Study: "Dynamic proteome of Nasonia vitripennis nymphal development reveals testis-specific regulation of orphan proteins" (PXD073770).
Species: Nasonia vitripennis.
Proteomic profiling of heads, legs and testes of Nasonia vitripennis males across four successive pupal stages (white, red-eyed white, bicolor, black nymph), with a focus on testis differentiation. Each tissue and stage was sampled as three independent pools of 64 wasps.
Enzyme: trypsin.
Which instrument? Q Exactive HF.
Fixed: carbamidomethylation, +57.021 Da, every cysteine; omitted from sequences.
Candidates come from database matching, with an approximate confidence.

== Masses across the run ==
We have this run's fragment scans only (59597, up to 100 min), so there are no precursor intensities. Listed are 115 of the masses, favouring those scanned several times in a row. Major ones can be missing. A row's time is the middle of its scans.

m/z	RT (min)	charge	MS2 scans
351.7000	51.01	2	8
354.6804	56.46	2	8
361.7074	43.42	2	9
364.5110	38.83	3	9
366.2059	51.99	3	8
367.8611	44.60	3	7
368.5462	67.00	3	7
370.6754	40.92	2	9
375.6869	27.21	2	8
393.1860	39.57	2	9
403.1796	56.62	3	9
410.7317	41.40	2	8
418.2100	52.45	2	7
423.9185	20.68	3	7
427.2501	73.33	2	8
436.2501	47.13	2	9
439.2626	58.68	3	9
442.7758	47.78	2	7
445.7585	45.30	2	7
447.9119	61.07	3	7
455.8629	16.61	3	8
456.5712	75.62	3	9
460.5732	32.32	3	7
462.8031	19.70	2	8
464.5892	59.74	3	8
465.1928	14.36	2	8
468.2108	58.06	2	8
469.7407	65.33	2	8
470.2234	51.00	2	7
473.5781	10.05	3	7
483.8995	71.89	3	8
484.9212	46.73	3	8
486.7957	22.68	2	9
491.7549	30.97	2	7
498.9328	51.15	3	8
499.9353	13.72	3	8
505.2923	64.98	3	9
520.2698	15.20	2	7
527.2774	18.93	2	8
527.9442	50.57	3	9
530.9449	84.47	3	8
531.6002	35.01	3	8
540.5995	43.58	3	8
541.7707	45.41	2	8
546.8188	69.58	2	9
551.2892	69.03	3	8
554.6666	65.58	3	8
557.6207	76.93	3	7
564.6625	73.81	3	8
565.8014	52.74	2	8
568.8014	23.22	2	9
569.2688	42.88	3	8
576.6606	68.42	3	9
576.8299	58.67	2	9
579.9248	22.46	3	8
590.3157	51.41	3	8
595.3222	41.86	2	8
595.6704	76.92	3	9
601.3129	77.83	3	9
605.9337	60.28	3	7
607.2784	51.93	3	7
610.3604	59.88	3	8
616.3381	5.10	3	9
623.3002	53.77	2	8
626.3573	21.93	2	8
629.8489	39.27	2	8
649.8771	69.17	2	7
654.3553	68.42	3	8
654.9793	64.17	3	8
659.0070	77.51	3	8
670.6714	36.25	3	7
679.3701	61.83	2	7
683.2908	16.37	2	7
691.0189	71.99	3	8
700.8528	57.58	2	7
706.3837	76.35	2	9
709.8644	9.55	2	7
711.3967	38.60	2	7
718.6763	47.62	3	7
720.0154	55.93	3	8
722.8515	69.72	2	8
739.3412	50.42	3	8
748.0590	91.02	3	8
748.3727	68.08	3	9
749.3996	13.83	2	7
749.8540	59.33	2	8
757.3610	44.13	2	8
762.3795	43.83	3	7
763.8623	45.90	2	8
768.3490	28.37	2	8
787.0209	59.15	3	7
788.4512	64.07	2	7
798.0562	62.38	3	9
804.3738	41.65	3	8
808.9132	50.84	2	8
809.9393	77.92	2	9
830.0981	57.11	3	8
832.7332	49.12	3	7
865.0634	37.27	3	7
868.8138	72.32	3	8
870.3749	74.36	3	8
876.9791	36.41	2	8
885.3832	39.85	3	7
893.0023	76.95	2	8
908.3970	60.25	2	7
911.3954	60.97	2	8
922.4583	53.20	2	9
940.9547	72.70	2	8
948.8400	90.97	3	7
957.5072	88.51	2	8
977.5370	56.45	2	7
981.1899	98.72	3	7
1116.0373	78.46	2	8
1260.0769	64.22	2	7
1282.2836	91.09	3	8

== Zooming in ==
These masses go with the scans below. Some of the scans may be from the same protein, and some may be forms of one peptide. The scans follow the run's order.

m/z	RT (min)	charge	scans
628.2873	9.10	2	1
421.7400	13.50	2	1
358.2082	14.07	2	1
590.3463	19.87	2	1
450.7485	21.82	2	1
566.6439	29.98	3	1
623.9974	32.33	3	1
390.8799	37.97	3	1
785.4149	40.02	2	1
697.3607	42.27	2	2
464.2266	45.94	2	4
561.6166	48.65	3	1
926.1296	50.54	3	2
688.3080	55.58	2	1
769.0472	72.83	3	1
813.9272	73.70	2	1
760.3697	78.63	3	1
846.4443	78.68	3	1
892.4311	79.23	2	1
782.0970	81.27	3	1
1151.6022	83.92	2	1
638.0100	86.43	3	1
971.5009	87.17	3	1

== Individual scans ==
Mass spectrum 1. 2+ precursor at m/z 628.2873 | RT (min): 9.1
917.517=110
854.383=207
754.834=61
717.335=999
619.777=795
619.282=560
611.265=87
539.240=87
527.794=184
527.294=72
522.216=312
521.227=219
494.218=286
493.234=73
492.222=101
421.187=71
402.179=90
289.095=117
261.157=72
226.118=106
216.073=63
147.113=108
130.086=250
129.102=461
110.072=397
Fragment matches: {"y1": 147.113, "y2": 261.157, "y3": 421.187, "y4": 492.222, "y6": 717.335, "y7": 854.383, "b2": 289.095, "b3": 402.179, "b4": 539.240, "y1-H2O": 129.102, "y1-NH3": 130.086, "b4-H2O": 521.227, "b4-NH3": 522.216, "parent-H2O^2": 619.282, "parent-NH3^2": 619.777, "int(PQ)": 226.118, "imm(H)": 110.072}
Plausible peptides:
1. QCLHPQACNK [confident]

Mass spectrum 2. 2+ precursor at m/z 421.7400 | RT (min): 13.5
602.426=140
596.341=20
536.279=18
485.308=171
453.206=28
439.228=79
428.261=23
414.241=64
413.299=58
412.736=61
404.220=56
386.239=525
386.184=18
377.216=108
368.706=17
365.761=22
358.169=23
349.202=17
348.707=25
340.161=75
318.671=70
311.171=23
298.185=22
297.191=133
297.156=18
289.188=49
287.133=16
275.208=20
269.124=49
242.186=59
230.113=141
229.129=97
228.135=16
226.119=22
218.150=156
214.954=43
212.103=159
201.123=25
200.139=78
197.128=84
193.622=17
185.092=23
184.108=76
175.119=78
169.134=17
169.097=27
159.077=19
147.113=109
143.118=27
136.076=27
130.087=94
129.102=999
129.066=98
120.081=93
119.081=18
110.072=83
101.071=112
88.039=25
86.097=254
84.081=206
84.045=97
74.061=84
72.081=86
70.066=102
Fragment matches: {"y2": 218.150, "y3": 289.188, "y4": 386.239, "y4^2": 193.622, "y5": 485.308, "b2": 129.066, "b3": 230.113, "b4": 358.169, "b8^2": 377.216, "y2-H2O": 200.139, "y2-NH3": 201.123, "y6-NH3": 596.341, "y7-H2O^2": 348.707, "b3-H2O": 212.103, "b4-H2O": 340.161, "b5-H2O": 439.228, "b6-H2O": 536.279, "b8-NH3^2": 368.706, "a2": 101.071, "parent-H2O^2": 412.736, "int(GTQ-H2O)": 269.124, "int(GTQ)": 287.133, "int(PAK)": 297.191, "imm(P)": 70.066, "imm(V)": 72.081, "imm(T)": 74.061, "imm(Q-NH3)": 84.045, "imm(K-NH3)": 84.081}
Plausible peptides:
1. AGTQVPAKA [confident]

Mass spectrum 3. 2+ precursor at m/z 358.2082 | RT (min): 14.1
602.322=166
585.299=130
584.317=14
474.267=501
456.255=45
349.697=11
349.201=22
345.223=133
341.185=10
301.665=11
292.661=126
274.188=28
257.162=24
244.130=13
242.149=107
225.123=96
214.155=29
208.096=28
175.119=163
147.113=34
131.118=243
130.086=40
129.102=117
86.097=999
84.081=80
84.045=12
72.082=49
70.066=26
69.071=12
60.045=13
Fragment matches: no ion series assigned
Plausible peptides: no confident match

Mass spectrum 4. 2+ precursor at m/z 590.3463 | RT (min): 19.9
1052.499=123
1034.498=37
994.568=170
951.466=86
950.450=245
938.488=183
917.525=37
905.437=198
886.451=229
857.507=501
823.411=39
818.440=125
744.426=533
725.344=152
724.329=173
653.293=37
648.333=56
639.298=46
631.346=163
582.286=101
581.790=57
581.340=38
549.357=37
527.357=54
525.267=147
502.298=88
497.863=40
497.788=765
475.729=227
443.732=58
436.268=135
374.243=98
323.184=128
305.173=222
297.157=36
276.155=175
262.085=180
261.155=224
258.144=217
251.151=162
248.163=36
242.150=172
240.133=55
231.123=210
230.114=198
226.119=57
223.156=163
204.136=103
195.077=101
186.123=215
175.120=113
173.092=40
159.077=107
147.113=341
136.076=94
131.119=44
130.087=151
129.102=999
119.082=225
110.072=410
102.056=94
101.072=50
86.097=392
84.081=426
Fragment matches: {"y1": 147.113, "y2": 204.136, "y3": 261.155, "y4": 374.243, "y5": 502.298, "y6": 631.346, "y7": 744.426, "y8": 857.507, "y9": 994.568, "y9^2": 497.788, "b2": 186.123, "b3": 323.184, "b4": 436.268, "b5": 549.357, "y1-H2O": 129.102, "y1-NH3": 130.087, "b3-H2O": 305.173, "parent-H2O^2": 581.340, "int(HI-CO)": 223.156, "int(QL)": 242.150, "int(HI)": 251.151, "imm(K-NH3)": 84.081, "imm(L/I)": 86.097, "imm(Q)": 101.072, "imm(E)": 102.056, "imm(H)": 110.072}
Plausible peptides:
1. GKHIIEQLGGK [confident]

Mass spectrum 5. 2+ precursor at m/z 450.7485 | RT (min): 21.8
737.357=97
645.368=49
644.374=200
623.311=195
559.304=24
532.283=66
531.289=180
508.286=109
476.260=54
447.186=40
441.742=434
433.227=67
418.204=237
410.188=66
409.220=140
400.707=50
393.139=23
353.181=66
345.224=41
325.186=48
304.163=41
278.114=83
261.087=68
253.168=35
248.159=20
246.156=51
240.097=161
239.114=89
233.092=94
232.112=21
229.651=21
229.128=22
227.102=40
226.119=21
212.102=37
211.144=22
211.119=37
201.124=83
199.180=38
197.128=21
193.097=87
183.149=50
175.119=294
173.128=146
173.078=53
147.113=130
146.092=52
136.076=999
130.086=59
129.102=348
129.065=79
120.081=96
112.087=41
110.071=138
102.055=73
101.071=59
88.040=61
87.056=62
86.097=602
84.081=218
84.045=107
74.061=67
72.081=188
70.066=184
Fragment matches: {"y1": 175.119, "y2": 304.163, "y3": 418.204, "y4": 531.289, "y5": 644.374, "b2-H2O": 239.114, "b2-NH3": 240.097, "b3-NH3": 353.181, "a1": 101.071, "a2": 229.128, "parent-H2O^2": 441.742, "imm(E-H2O)": 84.045, "imm(L/I)": 86.097, "imm(N)": 87.056, "imm(E)": 102.055, "imm(R-NH3)": 112.087}
Plausible peptides:
1. QQLINER [confident]
Probable second peptide in the scan: YNDVYAR, 2+, precursor 450.71. Ions: y2 246.156, b2 278.114, b3 393.139, y3 409.220, y4 508.286, y5 623.311, y6 737.357

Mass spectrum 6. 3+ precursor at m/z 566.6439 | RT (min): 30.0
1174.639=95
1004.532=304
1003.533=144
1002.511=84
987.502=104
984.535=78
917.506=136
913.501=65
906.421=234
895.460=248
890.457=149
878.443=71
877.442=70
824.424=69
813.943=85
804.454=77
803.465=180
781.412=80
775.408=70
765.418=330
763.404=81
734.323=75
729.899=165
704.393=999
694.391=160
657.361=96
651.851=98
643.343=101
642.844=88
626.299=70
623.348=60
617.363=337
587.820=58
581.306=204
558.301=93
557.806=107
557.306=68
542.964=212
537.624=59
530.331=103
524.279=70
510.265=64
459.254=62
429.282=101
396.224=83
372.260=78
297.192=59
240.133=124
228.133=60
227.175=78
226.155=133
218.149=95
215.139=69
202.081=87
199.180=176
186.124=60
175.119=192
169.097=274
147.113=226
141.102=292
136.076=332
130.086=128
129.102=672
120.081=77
Fragment matches: {"y1": 147.113, "y3": 372.260, "y4": 429.282, "y5": 530.331, "y6": 617.363, "y7": 704.393, "y8": 803.465, "y9": 917.506, "y9^2": 459.254, "y10": 1004.532, "y12": 1174.639, "y12^2": 587.820, "y13^2": 651.851, "y15^2": 729.899, "y16^2": 765.418, "y17^2": 813.943, "y17^3": 542.964, "b2": 169.097, "b3": 240.133, "b5": 396.224, "b6": 524.279, "b7": 581.306, "b8": 694.391, "b9": 781.412, "b10": 895.460, "y1-H2O": 129.102, "y1-NH3": 130.086, "y10-NH3": 987.502, "y13-H2O^2": 642.844, "y13-NH3^2": 643.343, "b9-H2O": 763.404, "b10-H2O": 877.442, "b10-NH3": 878.443, "a2": 141.102, "int(SN)": 202.081, "int(PK)": 226.155, "int(VQ)": 228.133, "int(PAGVQG)": 510.265}
Plausible peptides:
1. APAGVQGLSNVSSTGPKK [confident]

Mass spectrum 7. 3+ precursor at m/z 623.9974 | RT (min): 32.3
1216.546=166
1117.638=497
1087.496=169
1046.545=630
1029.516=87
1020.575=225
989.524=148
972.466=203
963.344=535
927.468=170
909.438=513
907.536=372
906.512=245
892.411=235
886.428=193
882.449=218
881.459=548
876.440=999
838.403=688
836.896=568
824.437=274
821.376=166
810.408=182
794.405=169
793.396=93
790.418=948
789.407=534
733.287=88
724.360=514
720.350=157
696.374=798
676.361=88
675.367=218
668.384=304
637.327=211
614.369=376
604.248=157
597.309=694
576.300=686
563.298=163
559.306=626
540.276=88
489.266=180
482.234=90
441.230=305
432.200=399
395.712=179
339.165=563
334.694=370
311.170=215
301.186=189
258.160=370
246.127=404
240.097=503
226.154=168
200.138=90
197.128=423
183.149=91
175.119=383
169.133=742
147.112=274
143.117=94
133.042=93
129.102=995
Fragment matches: {"y1": 147.112, "y3": 301.186, "y5": 489.266, "y6": 576.300, "y7": 675.367, "y8": 789.407, "y9": 876.440, "y10": 989.524, "y11": 1046.545, "b7": 597.309, "b8": 696.374, "b9": 824.437, "b10": 881.459, "b10^2": 441.230, "y1-H2O": 129.102, "y2-H2O": 226.154, "y11-NH3": 1029.516, "a8": 668.384}
Plausible peptides:
1. SGRAPAGVQGLSNVSSTGPK [confident]
Probable second peptide in the scan: WVDDEGDPCR, 2+, precursor 624.75. Ions: y1 175.119, y3 432.200, y5 604.248, y6 733.287, y8 963.344

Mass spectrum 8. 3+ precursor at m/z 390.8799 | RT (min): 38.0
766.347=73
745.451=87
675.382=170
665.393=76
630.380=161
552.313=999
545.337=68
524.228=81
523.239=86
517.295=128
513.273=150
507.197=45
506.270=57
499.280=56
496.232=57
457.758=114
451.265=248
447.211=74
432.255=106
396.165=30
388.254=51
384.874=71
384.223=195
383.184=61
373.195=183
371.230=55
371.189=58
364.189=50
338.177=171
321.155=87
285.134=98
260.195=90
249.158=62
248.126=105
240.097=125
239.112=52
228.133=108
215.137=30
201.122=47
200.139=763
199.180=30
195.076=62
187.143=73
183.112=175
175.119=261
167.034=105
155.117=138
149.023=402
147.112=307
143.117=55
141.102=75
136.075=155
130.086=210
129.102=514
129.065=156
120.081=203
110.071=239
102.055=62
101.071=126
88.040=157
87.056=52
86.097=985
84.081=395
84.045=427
Fragment matches: {"y1": 147.112, "y2": 260.195, "y3": 388.254, "y4": 517.295, "y5": 630.380, "y6^2": 384.223, "y7^2": 457.758, "y1-H2O": 129.102, "y1-NH3": 130.086, "y3-NH3": 371.230, "y8-NH3^2": 513.273, "b2-H2O": 239.112, "b2-NH3": 240.097, "b4-H2O": 523.239, "b4-NH3": 524.228, "b6-NH3": 766.347, "b6-H2O^2": 383.184, "b7-H2O^2": 447.211, "a1": 101.071, "parent-H2O^3": 384.874, "int(LEQ)": 371.189, "imm(E-H2O)": 84.045, "imm(K-NH3)": 84.081, "imm(L/I)": 86.097, "imm(E)": 102.055, "imm(H)": 110.071, "imm(F)": 120.081}
Plausible peptides:
1. QQFHLEQLK [confident]

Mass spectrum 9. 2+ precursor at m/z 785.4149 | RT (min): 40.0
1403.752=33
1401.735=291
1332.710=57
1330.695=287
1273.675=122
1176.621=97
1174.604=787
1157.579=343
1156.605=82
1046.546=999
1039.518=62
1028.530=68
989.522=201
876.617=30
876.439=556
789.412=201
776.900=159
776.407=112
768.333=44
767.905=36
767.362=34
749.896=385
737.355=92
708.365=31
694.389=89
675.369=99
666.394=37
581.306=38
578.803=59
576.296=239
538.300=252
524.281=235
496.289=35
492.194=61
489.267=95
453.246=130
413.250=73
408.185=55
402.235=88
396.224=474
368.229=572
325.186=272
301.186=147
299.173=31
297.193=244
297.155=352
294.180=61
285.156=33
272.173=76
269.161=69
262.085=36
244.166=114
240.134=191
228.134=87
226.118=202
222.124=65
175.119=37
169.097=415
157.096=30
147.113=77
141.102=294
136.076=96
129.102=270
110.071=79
Compared with scan 6, the neutral mass is about 128.09 Da lighter. Recurring here: that scan's b2, b3, b5, b6, b7, b8 and y1. Moved by the same mass: scan 6's y3 to 244.166 (y2 here), y4 to 301.186 (y3 here), y5 to 402.235 (y4 here), y6 to 489.267 (y5 here), y7 to 576.296 (y6 here).
Fragment matches: {"y1": 147.113, "y2": 244.166, "y3": 301.186, "y4": 402.235, "y5": 489.267, "y6": 576.296, "y7": 675.369, "y8": 789.412, "y9": 876.439, "y10": 989.522, "y11": 1046.546, "y12": 1174.604, "y13": 1273.675, "y14": 1330.695, "y15": 1401.735, "y16^2": 749.896, "b2": 169.097, "b3": 240.134, "b4": 297.155, "b5": 396.224, "b6": 524.281, "b7": 581.306, "b8": 694.389, "y1-H2O": 129.102, "y11-H2O": 1028.530, "y12-H2O": 1156.605, "y12-NH3": 1157.579, "y12-H2O^2": 578.803, "b3-H2O": 222.124, "a2": 141.102, "a4": 269.161, "a5": 368.229, "a6": 496.289, "a8": 666.394, "parent-H2O^2": 776.407, "parent-NH3^2": 776.900, "int(GV)": 157.096, "int(PAG)": 226.118, "int(VQ)": 228.134, "int(GVQ)": 285.156, "int(QGL)": 299.173, "int(PAGV)": 325.186, "int(PAGVQ)": 453.246}
Plausible peptides:
1. APAGVQGLSNVSSTGPK [confident]

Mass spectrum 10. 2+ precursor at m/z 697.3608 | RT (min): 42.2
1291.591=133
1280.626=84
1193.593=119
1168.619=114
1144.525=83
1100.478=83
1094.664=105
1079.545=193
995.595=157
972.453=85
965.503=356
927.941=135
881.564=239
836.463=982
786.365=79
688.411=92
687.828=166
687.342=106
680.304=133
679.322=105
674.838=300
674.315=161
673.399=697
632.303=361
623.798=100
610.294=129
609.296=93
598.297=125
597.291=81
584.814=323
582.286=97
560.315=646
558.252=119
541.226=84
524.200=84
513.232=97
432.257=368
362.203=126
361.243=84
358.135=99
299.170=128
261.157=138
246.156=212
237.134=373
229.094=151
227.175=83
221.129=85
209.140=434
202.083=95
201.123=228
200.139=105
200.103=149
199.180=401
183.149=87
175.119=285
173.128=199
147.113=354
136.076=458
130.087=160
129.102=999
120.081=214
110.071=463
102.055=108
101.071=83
Fragment matches: {"y1": 175.119, "y2": 246.156, "y4": 432.257, "y5": 560.315, "y6": 673.399, "y7": 836.463, "y8": 965.503, "y9": 1079.545, "y10": 1193.593, "y11": 1280.626, "b2": 201.123, "b5": 558.252, "y11-NH3^2": 632.303, "b5-NH3": 541.226, "a2": 173.128, "int(NNE)": 358.135, "imm(Q)": 101.071, "imm(E)": 102.055, "imm(Y)": 136.076}
Plausible peptides:
1. LSNNEYIQSVAR [confident]

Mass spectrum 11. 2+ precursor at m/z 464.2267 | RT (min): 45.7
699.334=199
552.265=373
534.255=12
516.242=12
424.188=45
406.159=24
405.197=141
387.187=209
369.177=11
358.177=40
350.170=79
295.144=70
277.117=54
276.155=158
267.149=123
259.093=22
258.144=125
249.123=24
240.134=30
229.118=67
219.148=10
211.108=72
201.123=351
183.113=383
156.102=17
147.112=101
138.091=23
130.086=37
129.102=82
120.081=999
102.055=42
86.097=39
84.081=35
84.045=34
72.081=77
Fragment matches: no ion series assigned
Plausible peptides: unassigned

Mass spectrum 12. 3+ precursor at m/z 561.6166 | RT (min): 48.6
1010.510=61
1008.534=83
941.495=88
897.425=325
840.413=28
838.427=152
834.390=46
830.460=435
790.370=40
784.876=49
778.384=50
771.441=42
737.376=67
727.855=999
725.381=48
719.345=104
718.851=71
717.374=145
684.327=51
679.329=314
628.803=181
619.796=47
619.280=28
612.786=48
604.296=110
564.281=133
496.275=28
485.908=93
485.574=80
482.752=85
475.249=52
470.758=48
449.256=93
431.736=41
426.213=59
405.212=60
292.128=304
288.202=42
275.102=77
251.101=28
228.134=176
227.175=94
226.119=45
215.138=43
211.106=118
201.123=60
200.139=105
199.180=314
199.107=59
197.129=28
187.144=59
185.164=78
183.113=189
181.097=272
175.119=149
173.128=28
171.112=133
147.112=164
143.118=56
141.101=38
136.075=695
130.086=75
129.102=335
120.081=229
Fragment matches: {"y1": 175.119, "y7^2": 426.213, "y8^2": 482.752, "y9^2": 564.281, "y10^2": 628.803, "y11^2": 679.329, "y12^2": 727.855, "y12^3": 485.574, "y13^2": 784.876, "b2": 228.134, "y7-NH3": 834.390, "y10-H2O^2": 619.796, "y12-H2O^2": 718.851, "y12-NH3^2": 719.345, "b2-NH3": 211.106, "a2": 200.139, "int(PTEYI)": 604.296, "imm(Y)": 136.075, "y12^3 M+1": 485.908}
Plausible peptides:
1. LNPTEYITSTACRR as its M+1 isotope [confident]

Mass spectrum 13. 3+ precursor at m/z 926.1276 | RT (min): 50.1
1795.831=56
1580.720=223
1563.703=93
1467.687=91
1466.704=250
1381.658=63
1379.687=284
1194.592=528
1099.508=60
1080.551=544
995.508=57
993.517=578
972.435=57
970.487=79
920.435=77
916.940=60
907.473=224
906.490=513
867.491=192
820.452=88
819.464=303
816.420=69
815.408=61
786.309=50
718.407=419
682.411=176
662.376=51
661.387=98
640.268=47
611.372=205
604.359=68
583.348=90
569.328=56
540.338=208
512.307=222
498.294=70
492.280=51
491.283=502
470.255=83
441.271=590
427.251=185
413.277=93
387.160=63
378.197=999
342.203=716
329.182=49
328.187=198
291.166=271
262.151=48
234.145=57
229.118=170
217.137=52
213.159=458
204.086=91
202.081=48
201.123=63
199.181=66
Fragment matches: {"y2": 234.145, "y3": 291.166, "y4": 378.197, "y5": 491.283, "y6": 604.359, "y7": 661.387, "y8": 718.407, "y9": 819.464, "y10": 906.490, "y11": 993.517, "y12": 1080.551, "y13": 1194.592, "y15": 1379.687, "y16": 1466.704, "y19": 1795.831, "b2": 213.159, "b3": 342.203, "b4": 441.271, "b5": 540.338, "b6": 611.372, "b7": 682.411, "b9": 867.491, "y17-NH3": 1563.703, "a4": 413.277, "int(IS)": 201.123, "int(NS)": 202.081, "int(VE)": 229.118, "int(VEV)": 328.187, "int(TGGI)": 329.182, "int(NANS)": 387.160, "int(VEVV)": 427.251}
Plausible peptides:
1. IVEVVAANANSQNSGQNSSSTGGIISGSK [confident]

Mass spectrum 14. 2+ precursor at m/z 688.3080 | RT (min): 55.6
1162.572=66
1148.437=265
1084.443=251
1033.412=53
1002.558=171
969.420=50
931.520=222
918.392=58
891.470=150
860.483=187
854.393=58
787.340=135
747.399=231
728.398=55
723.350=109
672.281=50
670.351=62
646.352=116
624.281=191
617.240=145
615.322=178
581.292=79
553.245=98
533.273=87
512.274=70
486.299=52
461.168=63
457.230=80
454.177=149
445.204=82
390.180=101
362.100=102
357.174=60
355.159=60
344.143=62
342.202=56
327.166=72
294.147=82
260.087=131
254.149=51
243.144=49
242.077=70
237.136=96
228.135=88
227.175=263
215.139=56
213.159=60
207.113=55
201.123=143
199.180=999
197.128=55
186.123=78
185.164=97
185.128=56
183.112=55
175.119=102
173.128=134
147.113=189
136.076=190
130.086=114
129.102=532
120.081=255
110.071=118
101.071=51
Fragment matches: no ion series assigned
Plausible peptides: no peptide assigned
Part of the spectrum fits: LIDDMVAYCM(ox)K, 2+, precursor 687.81. Ions: y1 147.113, b2 227.175, y2 294.147, b3 342.202, y3 454.177, b4 457.230, y4 617.240, y7 918.392, y8 1033.412, y9 1148.437

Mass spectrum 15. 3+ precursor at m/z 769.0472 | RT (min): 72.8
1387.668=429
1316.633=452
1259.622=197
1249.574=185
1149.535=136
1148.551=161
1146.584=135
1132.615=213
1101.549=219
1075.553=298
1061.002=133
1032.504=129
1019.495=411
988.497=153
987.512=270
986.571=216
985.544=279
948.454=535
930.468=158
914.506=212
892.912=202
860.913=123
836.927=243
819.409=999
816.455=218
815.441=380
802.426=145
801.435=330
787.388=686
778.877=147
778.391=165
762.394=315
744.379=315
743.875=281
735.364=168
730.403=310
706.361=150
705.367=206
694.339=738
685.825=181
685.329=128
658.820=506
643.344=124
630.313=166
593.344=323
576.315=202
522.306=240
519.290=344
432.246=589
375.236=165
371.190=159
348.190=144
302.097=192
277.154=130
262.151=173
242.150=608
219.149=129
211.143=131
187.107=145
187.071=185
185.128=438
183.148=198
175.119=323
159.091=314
Fragment matches: {"y1": 175.119, "y2": 262.151, "y3": 375.236, "y4": 522.306, "y5": 593.344, "y6": 730.403, "y7": 801.435, "y8": 930.468, "y9": 987.512, "y10": 1101.549, "y12": 1259.622, "y12^2": 630.313, "y13": 1316.633, "y13^2": 658.820, "y14": 1387.668, "y14^2": 694.339, "y15^2": 743.875, "y16^2": 787.388, "y17^2": 836.927, "y20^2": 1032.504, "y21^2": 1061.002, "b2": 185.128, "b3": 242.150, "b4": 371.190, "y5-NH3": 576.315, "y14-H2O^2": 685.329, "y14-NH3^2": 685.825, "y15-NH3^2": 735.364, "y16-H2O^2": 778.391, "y16-NH3^2": 778.877, "int(GE)": 187.071, "int(VS)": 187.107, "int(GED)": 302.097, "int(FLS)": 348.190, "y15^2 M+1": 744.379}
Plausible peptides:
1. ALGEDFVSVAGGTNGEAHAFLSR [confident]

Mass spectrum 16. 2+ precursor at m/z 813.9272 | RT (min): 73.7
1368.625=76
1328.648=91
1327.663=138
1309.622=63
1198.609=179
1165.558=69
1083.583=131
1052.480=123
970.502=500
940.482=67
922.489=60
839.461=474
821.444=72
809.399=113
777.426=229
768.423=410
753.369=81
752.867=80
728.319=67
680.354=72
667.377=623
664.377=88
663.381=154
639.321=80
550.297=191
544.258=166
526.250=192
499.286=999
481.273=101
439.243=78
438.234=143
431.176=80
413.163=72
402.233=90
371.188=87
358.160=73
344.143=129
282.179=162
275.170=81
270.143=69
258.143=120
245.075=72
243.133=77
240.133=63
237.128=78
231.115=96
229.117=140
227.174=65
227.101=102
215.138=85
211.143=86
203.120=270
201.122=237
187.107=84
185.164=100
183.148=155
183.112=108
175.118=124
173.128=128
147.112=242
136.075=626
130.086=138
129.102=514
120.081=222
Fragment matches: {"y1": 147.112, "y4": 402.233, "y5": 499.286, "y7": 667.377, "y8": 768.423, "y9": 839.461, "y10": 970.502, "y11": 1083.583, "y12": 1198.609, "y13": 1327.663, "b2": 201.122, "b5": 544.258, "y1-H2O": 129.102, "y1-NH3": 130.086, "y5-H2O": 481.273, "y9-H2O": 821.444, "b2-H2O": 183.112, "b3-H2O": 282.179, "b5-H2O": 526.250, "a2": 173.128, "int(SV)": 187.107, "int(VE)": 229.117, "int(ED)": 245.075, "int(ATP)": 270.143, "int(VED)": 344.143, "int(EDL)": 358.160, "int(SVED)": 431.176}
Plausible peptides:
1. ISVEDLMATPAPPSAK [confident]
Probable second peptide in the scan: HVAELLNYESDDQLEELYQK, 3+, precursor 812.72. Ions: y2 275.170, y3 438.234, b5 550.297, b6 663.381, b7 777.426, y6 809.399, y7 922.489, b8 940.482

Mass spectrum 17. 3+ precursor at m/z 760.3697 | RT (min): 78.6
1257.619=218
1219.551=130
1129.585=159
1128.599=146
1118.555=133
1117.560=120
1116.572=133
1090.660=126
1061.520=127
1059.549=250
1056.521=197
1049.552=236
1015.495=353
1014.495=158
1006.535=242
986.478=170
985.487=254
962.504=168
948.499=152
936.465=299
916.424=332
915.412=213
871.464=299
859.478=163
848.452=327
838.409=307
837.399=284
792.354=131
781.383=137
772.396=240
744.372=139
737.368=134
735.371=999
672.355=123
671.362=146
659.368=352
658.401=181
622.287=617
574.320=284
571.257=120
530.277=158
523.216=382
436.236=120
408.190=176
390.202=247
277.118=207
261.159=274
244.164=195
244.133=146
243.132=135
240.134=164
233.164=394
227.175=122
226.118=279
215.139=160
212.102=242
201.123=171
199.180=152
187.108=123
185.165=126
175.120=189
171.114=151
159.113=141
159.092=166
Fragment matches: no ion series assigned
Plausible peptides: no confident match

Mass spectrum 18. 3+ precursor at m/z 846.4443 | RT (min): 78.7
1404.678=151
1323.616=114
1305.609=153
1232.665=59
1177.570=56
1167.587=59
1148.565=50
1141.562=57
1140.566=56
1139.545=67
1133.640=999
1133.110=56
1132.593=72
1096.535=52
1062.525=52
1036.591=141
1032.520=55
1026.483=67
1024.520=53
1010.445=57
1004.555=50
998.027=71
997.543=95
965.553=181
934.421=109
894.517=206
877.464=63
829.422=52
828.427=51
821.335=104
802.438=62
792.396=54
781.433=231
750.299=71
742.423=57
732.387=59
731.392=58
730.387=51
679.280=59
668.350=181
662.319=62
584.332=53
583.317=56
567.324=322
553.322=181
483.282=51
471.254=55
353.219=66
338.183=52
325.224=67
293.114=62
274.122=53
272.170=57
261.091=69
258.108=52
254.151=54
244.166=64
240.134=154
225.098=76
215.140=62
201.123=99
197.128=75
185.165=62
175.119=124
Fragment matches: {"y1": 175.119, "y4": 553.322, "y5": 668.350, "y6": 781.433, "y7": 894.517, "y8": 965.553, "y8^2": 483.282, "y9": 1036.591, "y10": 1133.640, "y10^2": 567.324, "y14^2": 802.438, "y20^2": 1132.593, "b3": 274.122, "b6": 679.280, "b7": 750.299, "b8": 821.335, "b9": 934.421, "b10": 1062.525, "b11": 1177.570, "b12": 1305.609, "b13": 1404.678, "int(VP)": 197.128, "int(PAA)": 240.134, "int(ME)": 261.091, "int(PAAI)": 353.219, "int(KDQV)": 471.254}
Plausible peptides:
1. AAMEEFAAIKDQVPAAILDQHLR [confident]

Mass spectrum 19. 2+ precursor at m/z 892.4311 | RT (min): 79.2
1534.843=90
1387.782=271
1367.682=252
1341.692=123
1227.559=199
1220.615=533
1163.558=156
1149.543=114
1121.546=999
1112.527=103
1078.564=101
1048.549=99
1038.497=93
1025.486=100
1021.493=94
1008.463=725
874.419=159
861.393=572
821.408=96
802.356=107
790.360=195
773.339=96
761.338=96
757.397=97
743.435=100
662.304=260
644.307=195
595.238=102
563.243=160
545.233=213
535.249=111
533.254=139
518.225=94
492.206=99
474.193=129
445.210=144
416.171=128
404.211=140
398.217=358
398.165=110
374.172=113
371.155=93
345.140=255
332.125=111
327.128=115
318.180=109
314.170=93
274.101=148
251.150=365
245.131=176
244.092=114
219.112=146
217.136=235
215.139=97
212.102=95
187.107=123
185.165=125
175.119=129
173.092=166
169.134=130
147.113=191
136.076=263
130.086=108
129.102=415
Fragment matches: {"y1": 147.113, "y4": 404.211, "y5": 533.254, "y7": 790.360, "y8": 861.393, "y9": 1008.463, "y11": 1220.615, "y12": 1367.682, "b2": 173.092, "b4": 345.140, "b5": 416.171, "b6": 563.243, "y1-H2O": 129.102, "y1-NH3": 130.086, "b3-H2O": 212.102, "b4-H2O": 327.128, "b5-H2O": 398.165, "b6-H2O": 545.233, "b7-H2O": 644.307, "a6": 535.249, "int(AF)": 219.112, "int(GDA)": 244.092, "int(TGD)": 274.101, "int(AFV)": 318.180}
Plausible peptides:
1. ATGDAFVLFAQEEDAAK as its M+1 isotope [confident]

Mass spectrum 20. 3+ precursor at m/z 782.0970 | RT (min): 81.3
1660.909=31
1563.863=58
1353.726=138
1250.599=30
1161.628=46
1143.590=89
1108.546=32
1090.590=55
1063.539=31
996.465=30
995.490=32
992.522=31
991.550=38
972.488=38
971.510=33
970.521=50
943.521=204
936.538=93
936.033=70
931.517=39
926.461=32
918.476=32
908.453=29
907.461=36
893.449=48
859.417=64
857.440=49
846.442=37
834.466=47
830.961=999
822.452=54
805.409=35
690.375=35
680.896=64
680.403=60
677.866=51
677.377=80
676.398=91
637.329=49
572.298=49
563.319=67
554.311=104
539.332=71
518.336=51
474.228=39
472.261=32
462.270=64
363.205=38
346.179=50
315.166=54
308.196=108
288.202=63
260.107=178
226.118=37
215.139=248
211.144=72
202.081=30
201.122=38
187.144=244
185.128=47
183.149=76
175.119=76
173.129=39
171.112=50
Fragment matches: {"y1": 175.119, "y8": 918.476, "y10": 1143.590, "y10^2": 572.298, "y12": 1353.726, "y15": 1660.909, "y15^2": 830.961, "y17^2": 936.033, "b2": 215.139, "b3": 346.179, "b14": 1563.863, "y15-NH3^2": 822.452, "a2": 187.144, "int(PL-CO)": 183.149, "int(PL)": 211.144, "int(QP)": 226.118, "int(MQ)": 260.107, "int(PLP)": 308.196, "int(PLPPL)": 518.336, "y17^2 M+1": 936.538}
Plausible peptides:
1. TIMQPLPPLPLPQHFITSGTR [fairly confident]
Probable second peptide in the scan: NSLPAYNANQLAFPGVTVSDIR, 3+, precursor 783.07. Ions: b2 202.081, y2 288.202, b3 315.166, y6 690.375, y9 943.521, y10 1090.590, y11 1161.628

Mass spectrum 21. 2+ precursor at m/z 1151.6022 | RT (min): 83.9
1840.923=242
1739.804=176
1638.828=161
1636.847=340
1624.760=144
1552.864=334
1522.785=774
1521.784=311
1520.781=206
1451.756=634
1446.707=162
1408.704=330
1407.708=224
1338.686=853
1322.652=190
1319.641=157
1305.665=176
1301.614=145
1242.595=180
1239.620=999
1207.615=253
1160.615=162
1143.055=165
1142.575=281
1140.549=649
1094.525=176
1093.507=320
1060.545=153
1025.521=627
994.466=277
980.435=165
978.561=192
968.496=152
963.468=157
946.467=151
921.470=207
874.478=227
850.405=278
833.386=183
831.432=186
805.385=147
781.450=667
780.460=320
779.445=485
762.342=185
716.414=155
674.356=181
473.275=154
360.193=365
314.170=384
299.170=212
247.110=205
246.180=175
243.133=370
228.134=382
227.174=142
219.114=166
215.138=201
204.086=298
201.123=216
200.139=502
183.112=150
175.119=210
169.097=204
Fragment matches: no ion series assigned
Plausible peptides: unidentified

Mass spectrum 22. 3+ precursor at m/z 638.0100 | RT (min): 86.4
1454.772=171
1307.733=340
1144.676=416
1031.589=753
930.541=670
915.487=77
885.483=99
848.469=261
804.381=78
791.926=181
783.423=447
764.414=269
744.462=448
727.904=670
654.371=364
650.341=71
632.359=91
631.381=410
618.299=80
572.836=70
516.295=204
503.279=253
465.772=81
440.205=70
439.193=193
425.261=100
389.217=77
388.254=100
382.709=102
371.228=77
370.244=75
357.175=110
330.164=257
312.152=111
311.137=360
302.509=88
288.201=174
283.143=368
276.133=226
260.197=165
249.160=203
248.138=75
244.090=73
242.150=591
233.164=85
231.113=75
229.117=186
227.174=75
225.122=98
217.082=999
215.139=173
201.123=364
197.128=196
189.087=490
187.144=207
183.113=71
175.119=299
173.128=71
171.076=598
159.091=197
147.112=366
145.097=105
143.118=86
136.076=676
Fragment matches: {"y1": 147.112, "y2": 260.197, "y3": 388.254, "y4": 503.279, "y5": 631.381, "y6": 744.462, "y7": 930.541, "y7^2": 465.772, "y8": 1031.589, "y8^2": 516.295, "y9": 1144.676, "y9^2": 572.836, "y10": 1307.733, "y10^2": 654.371, "y11^2": 727.904, "y12^2": 791.926, "y13^2": 848.469, "b2": 217.082, "b3": 330.164, "y3-H2O": 370.244, "y3-NH3": 371.228, "y12-NH3^2": 783.423, "b3-H2O": 312.152, "b4-H2O": 440.205, "a2": 189.087, "int(LT-CO)": 187.144, "int(LT-H2O)": 197.128, "int(DL-CO)": 201.123, "int(LT)": 215.139, "int(DL)": 229.117, "int(LQ)": 242.150, "int(DQ)": 244.090, "int(QF-CO)": 248.138, "int(QF)": 276.133, "int(FY-CO)": 283.143, "int(FY)": 311.137, "int(DLQ)": 357.175, "int(LQF)": 389.217, "int(QFY)": 439.193, "imm(Y)": 136.076, "imm(W)": 159.091}
Plausible peptides:
1. TDLQFYLTWLKDQLK [confident]

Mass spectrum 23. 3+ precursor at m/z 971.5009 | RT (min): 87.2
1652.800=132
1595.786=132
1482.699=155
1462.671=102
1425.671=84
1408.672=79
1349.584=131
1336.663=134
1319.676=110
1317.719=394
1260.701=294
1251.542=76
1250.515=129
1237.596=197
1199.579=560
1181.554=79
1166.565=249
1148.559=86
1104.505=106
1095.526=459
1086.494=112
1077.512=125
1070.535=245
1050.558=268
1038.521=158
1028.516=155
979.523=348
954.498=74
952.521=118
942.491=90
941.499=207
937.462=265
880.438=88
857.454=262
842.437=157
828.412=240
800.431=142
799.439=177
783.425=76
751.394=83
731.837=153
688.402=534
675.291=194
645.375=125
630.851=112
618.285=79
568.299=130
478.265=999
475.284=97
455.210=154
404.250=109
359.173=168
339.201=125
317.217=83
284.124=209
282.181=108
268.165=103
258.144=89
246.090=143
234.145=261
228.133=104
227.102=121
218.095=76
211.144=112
Fragment matches: {"y2": 234.145, "y4": 478.265, "y6": 688.402, "y8": 979.523, "y9": 1050.558, "y11": 1260.701, "y11^2": 630.851, "y12": 1317.719, "y16^2": 857.454, "b2": 211.144, "b5": 568.299, "b7": 828.412, "b8": 941.499, "b9": 1070.535, "b10": 1199.579, "b12": 1425.671, "b13": 1482.699, "b14": 1595.786, "b15": 1652.800, "y7-NH3": 799.439, "y15-NH3^2": 800.431, "int(EP)": 227.102, "int(GLG)": 228.133, "int(LGP)": 268.165, "int(PLA)": 282.181, "int(PEG)": 284.124, "int(QPI)": 339.201, "int(PIED)": 455.210}
Plausible peptides:
1. LPIEDPYLEEPEGLGPLAYQPIPFSK [confident]
Probable second peptide in the scan: NMITGTSQADCAVLIVAAGTGEFEAGISK, 3+, precursor 971.15. Ions: b2 246.090, b3 359.173, y4 404.250, y5 475.284, y7 751.394, y8 880.438, y9 937.462, y11 1095.526, y12 1166.565, y13 1237.596, b12 1250.515, b13 1349.584, b14 1462.671

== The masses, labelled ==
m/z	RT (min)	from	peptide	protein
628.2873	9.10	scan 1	QCLHPQACNK	RRM domain-containing protein (A0A7M7G519)
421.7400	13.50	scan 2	AGTQVPAKA	V-type proton ATPase subunit H (A0A7M7LJL1)
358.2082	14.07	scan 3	unknown	-
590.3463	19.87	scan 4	GKHIIEQLGGK	V-type proton ATPase subunit H (A0A7M7LJL1)
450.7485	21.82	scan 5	QQLINER	SWI/SNF complex subunit SMARCC2 (A0A7M7H7W5)
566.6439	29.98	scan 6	APAGVQGLSNVSSTGPKK	SWI/SNF complex subunit SMARCC2 (A0A7M7H7W5)
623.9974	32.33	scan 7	SGRAPAGVQGLSNVSSTGPK	SWI/SNF complex subunit SMARCC2 (A0A7M7H7W5)
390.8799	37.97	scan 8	QQFHLEQLK	SWI/SNF complex subunit SMARCC2 (A0A7M7H7W5)
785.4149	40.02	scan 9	APAGVQGLSNVSSTGPK	SWI/SNF complex subunit SMARCC2 (A0A7M7H7W5)
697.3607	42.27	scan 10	LSNNEYIQSVAR	V-type proton ATPase subunit H (A0A7M7LJL1)
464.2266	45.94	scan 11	unknown	-
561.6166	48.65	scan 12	LNPTEYITSTACRR as its M+1 isotope	SWI/SNF complex subunit SMARCC2 (A0A7M7H7W5)
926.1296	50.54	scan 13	IVEVVAANANSQNSGQNSSSTGGIISGSK	SWI/SNF complex subunit SMARCC2 (A0A7M7H7W5)
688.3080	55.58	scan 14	unknown	-
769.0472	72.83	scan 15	ALGEDFVSVAGGTNGEAHAFLSR	RRM domain-containing protein (A0A7M7G519)
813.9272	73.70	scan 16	ISVEDLMATPAPPSAK	SWI/SNF complex subunit SMARCC2 (A0A7M7H7W5)
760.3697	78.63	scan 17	unknown	-
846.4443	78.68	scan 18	AAMEEFAAIKDQVPAAILDQHLR	SWI/SNF complex subunit SMARCC2 (A0A7M7H7W5)
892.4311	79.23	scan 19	ATGDAFVLFAQEEDAAK as its M+1 isotope	RRM domain-containing protein (A0A7M7G519)
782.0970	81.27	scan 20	TIMQPLPPLPLPQHFITSGTR	RRM domain-containing protein (A0A7M7G519)
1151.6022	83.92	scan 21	unknown	-
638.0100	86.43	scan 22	TDLQFYLTWLKDQLK	V-type proton ATPase subunit H (A0A7M7LJL1)
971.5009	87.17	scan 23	LPIEDPYLEEPEGLGPLAYQPIPFSK	SWI/SNF complex subunit SMARCC2 (A0A7M7H7W5)

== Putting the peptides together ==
- Scans 1, 15, 19 and 20: 4 peptides of RRM domain-containing protein (A0A7M7G519). These scans cover residues 144-153, 325-347, 397-413 and 453-473 of its 817 residues.
- Scans 2, 4, 10 and 22: 4 peptides of V-type proton ATPase subunit H (100121857, A0A7M7LJL1). These scans cover residues 167-193, 414-424 and 476-484 of its 484 residues.
- Scans 5, 6, 7, 8, 9, 12, 13, 16, 18 and 23: 10 peptides of SWI/SNF complex subunit SMARCC2 (A0A7M7H7W5). These scans cover residues 279-294, 313-333, 357-385, 499-512, 674-699, 726-748 and 991-1006 of its 1100 residues.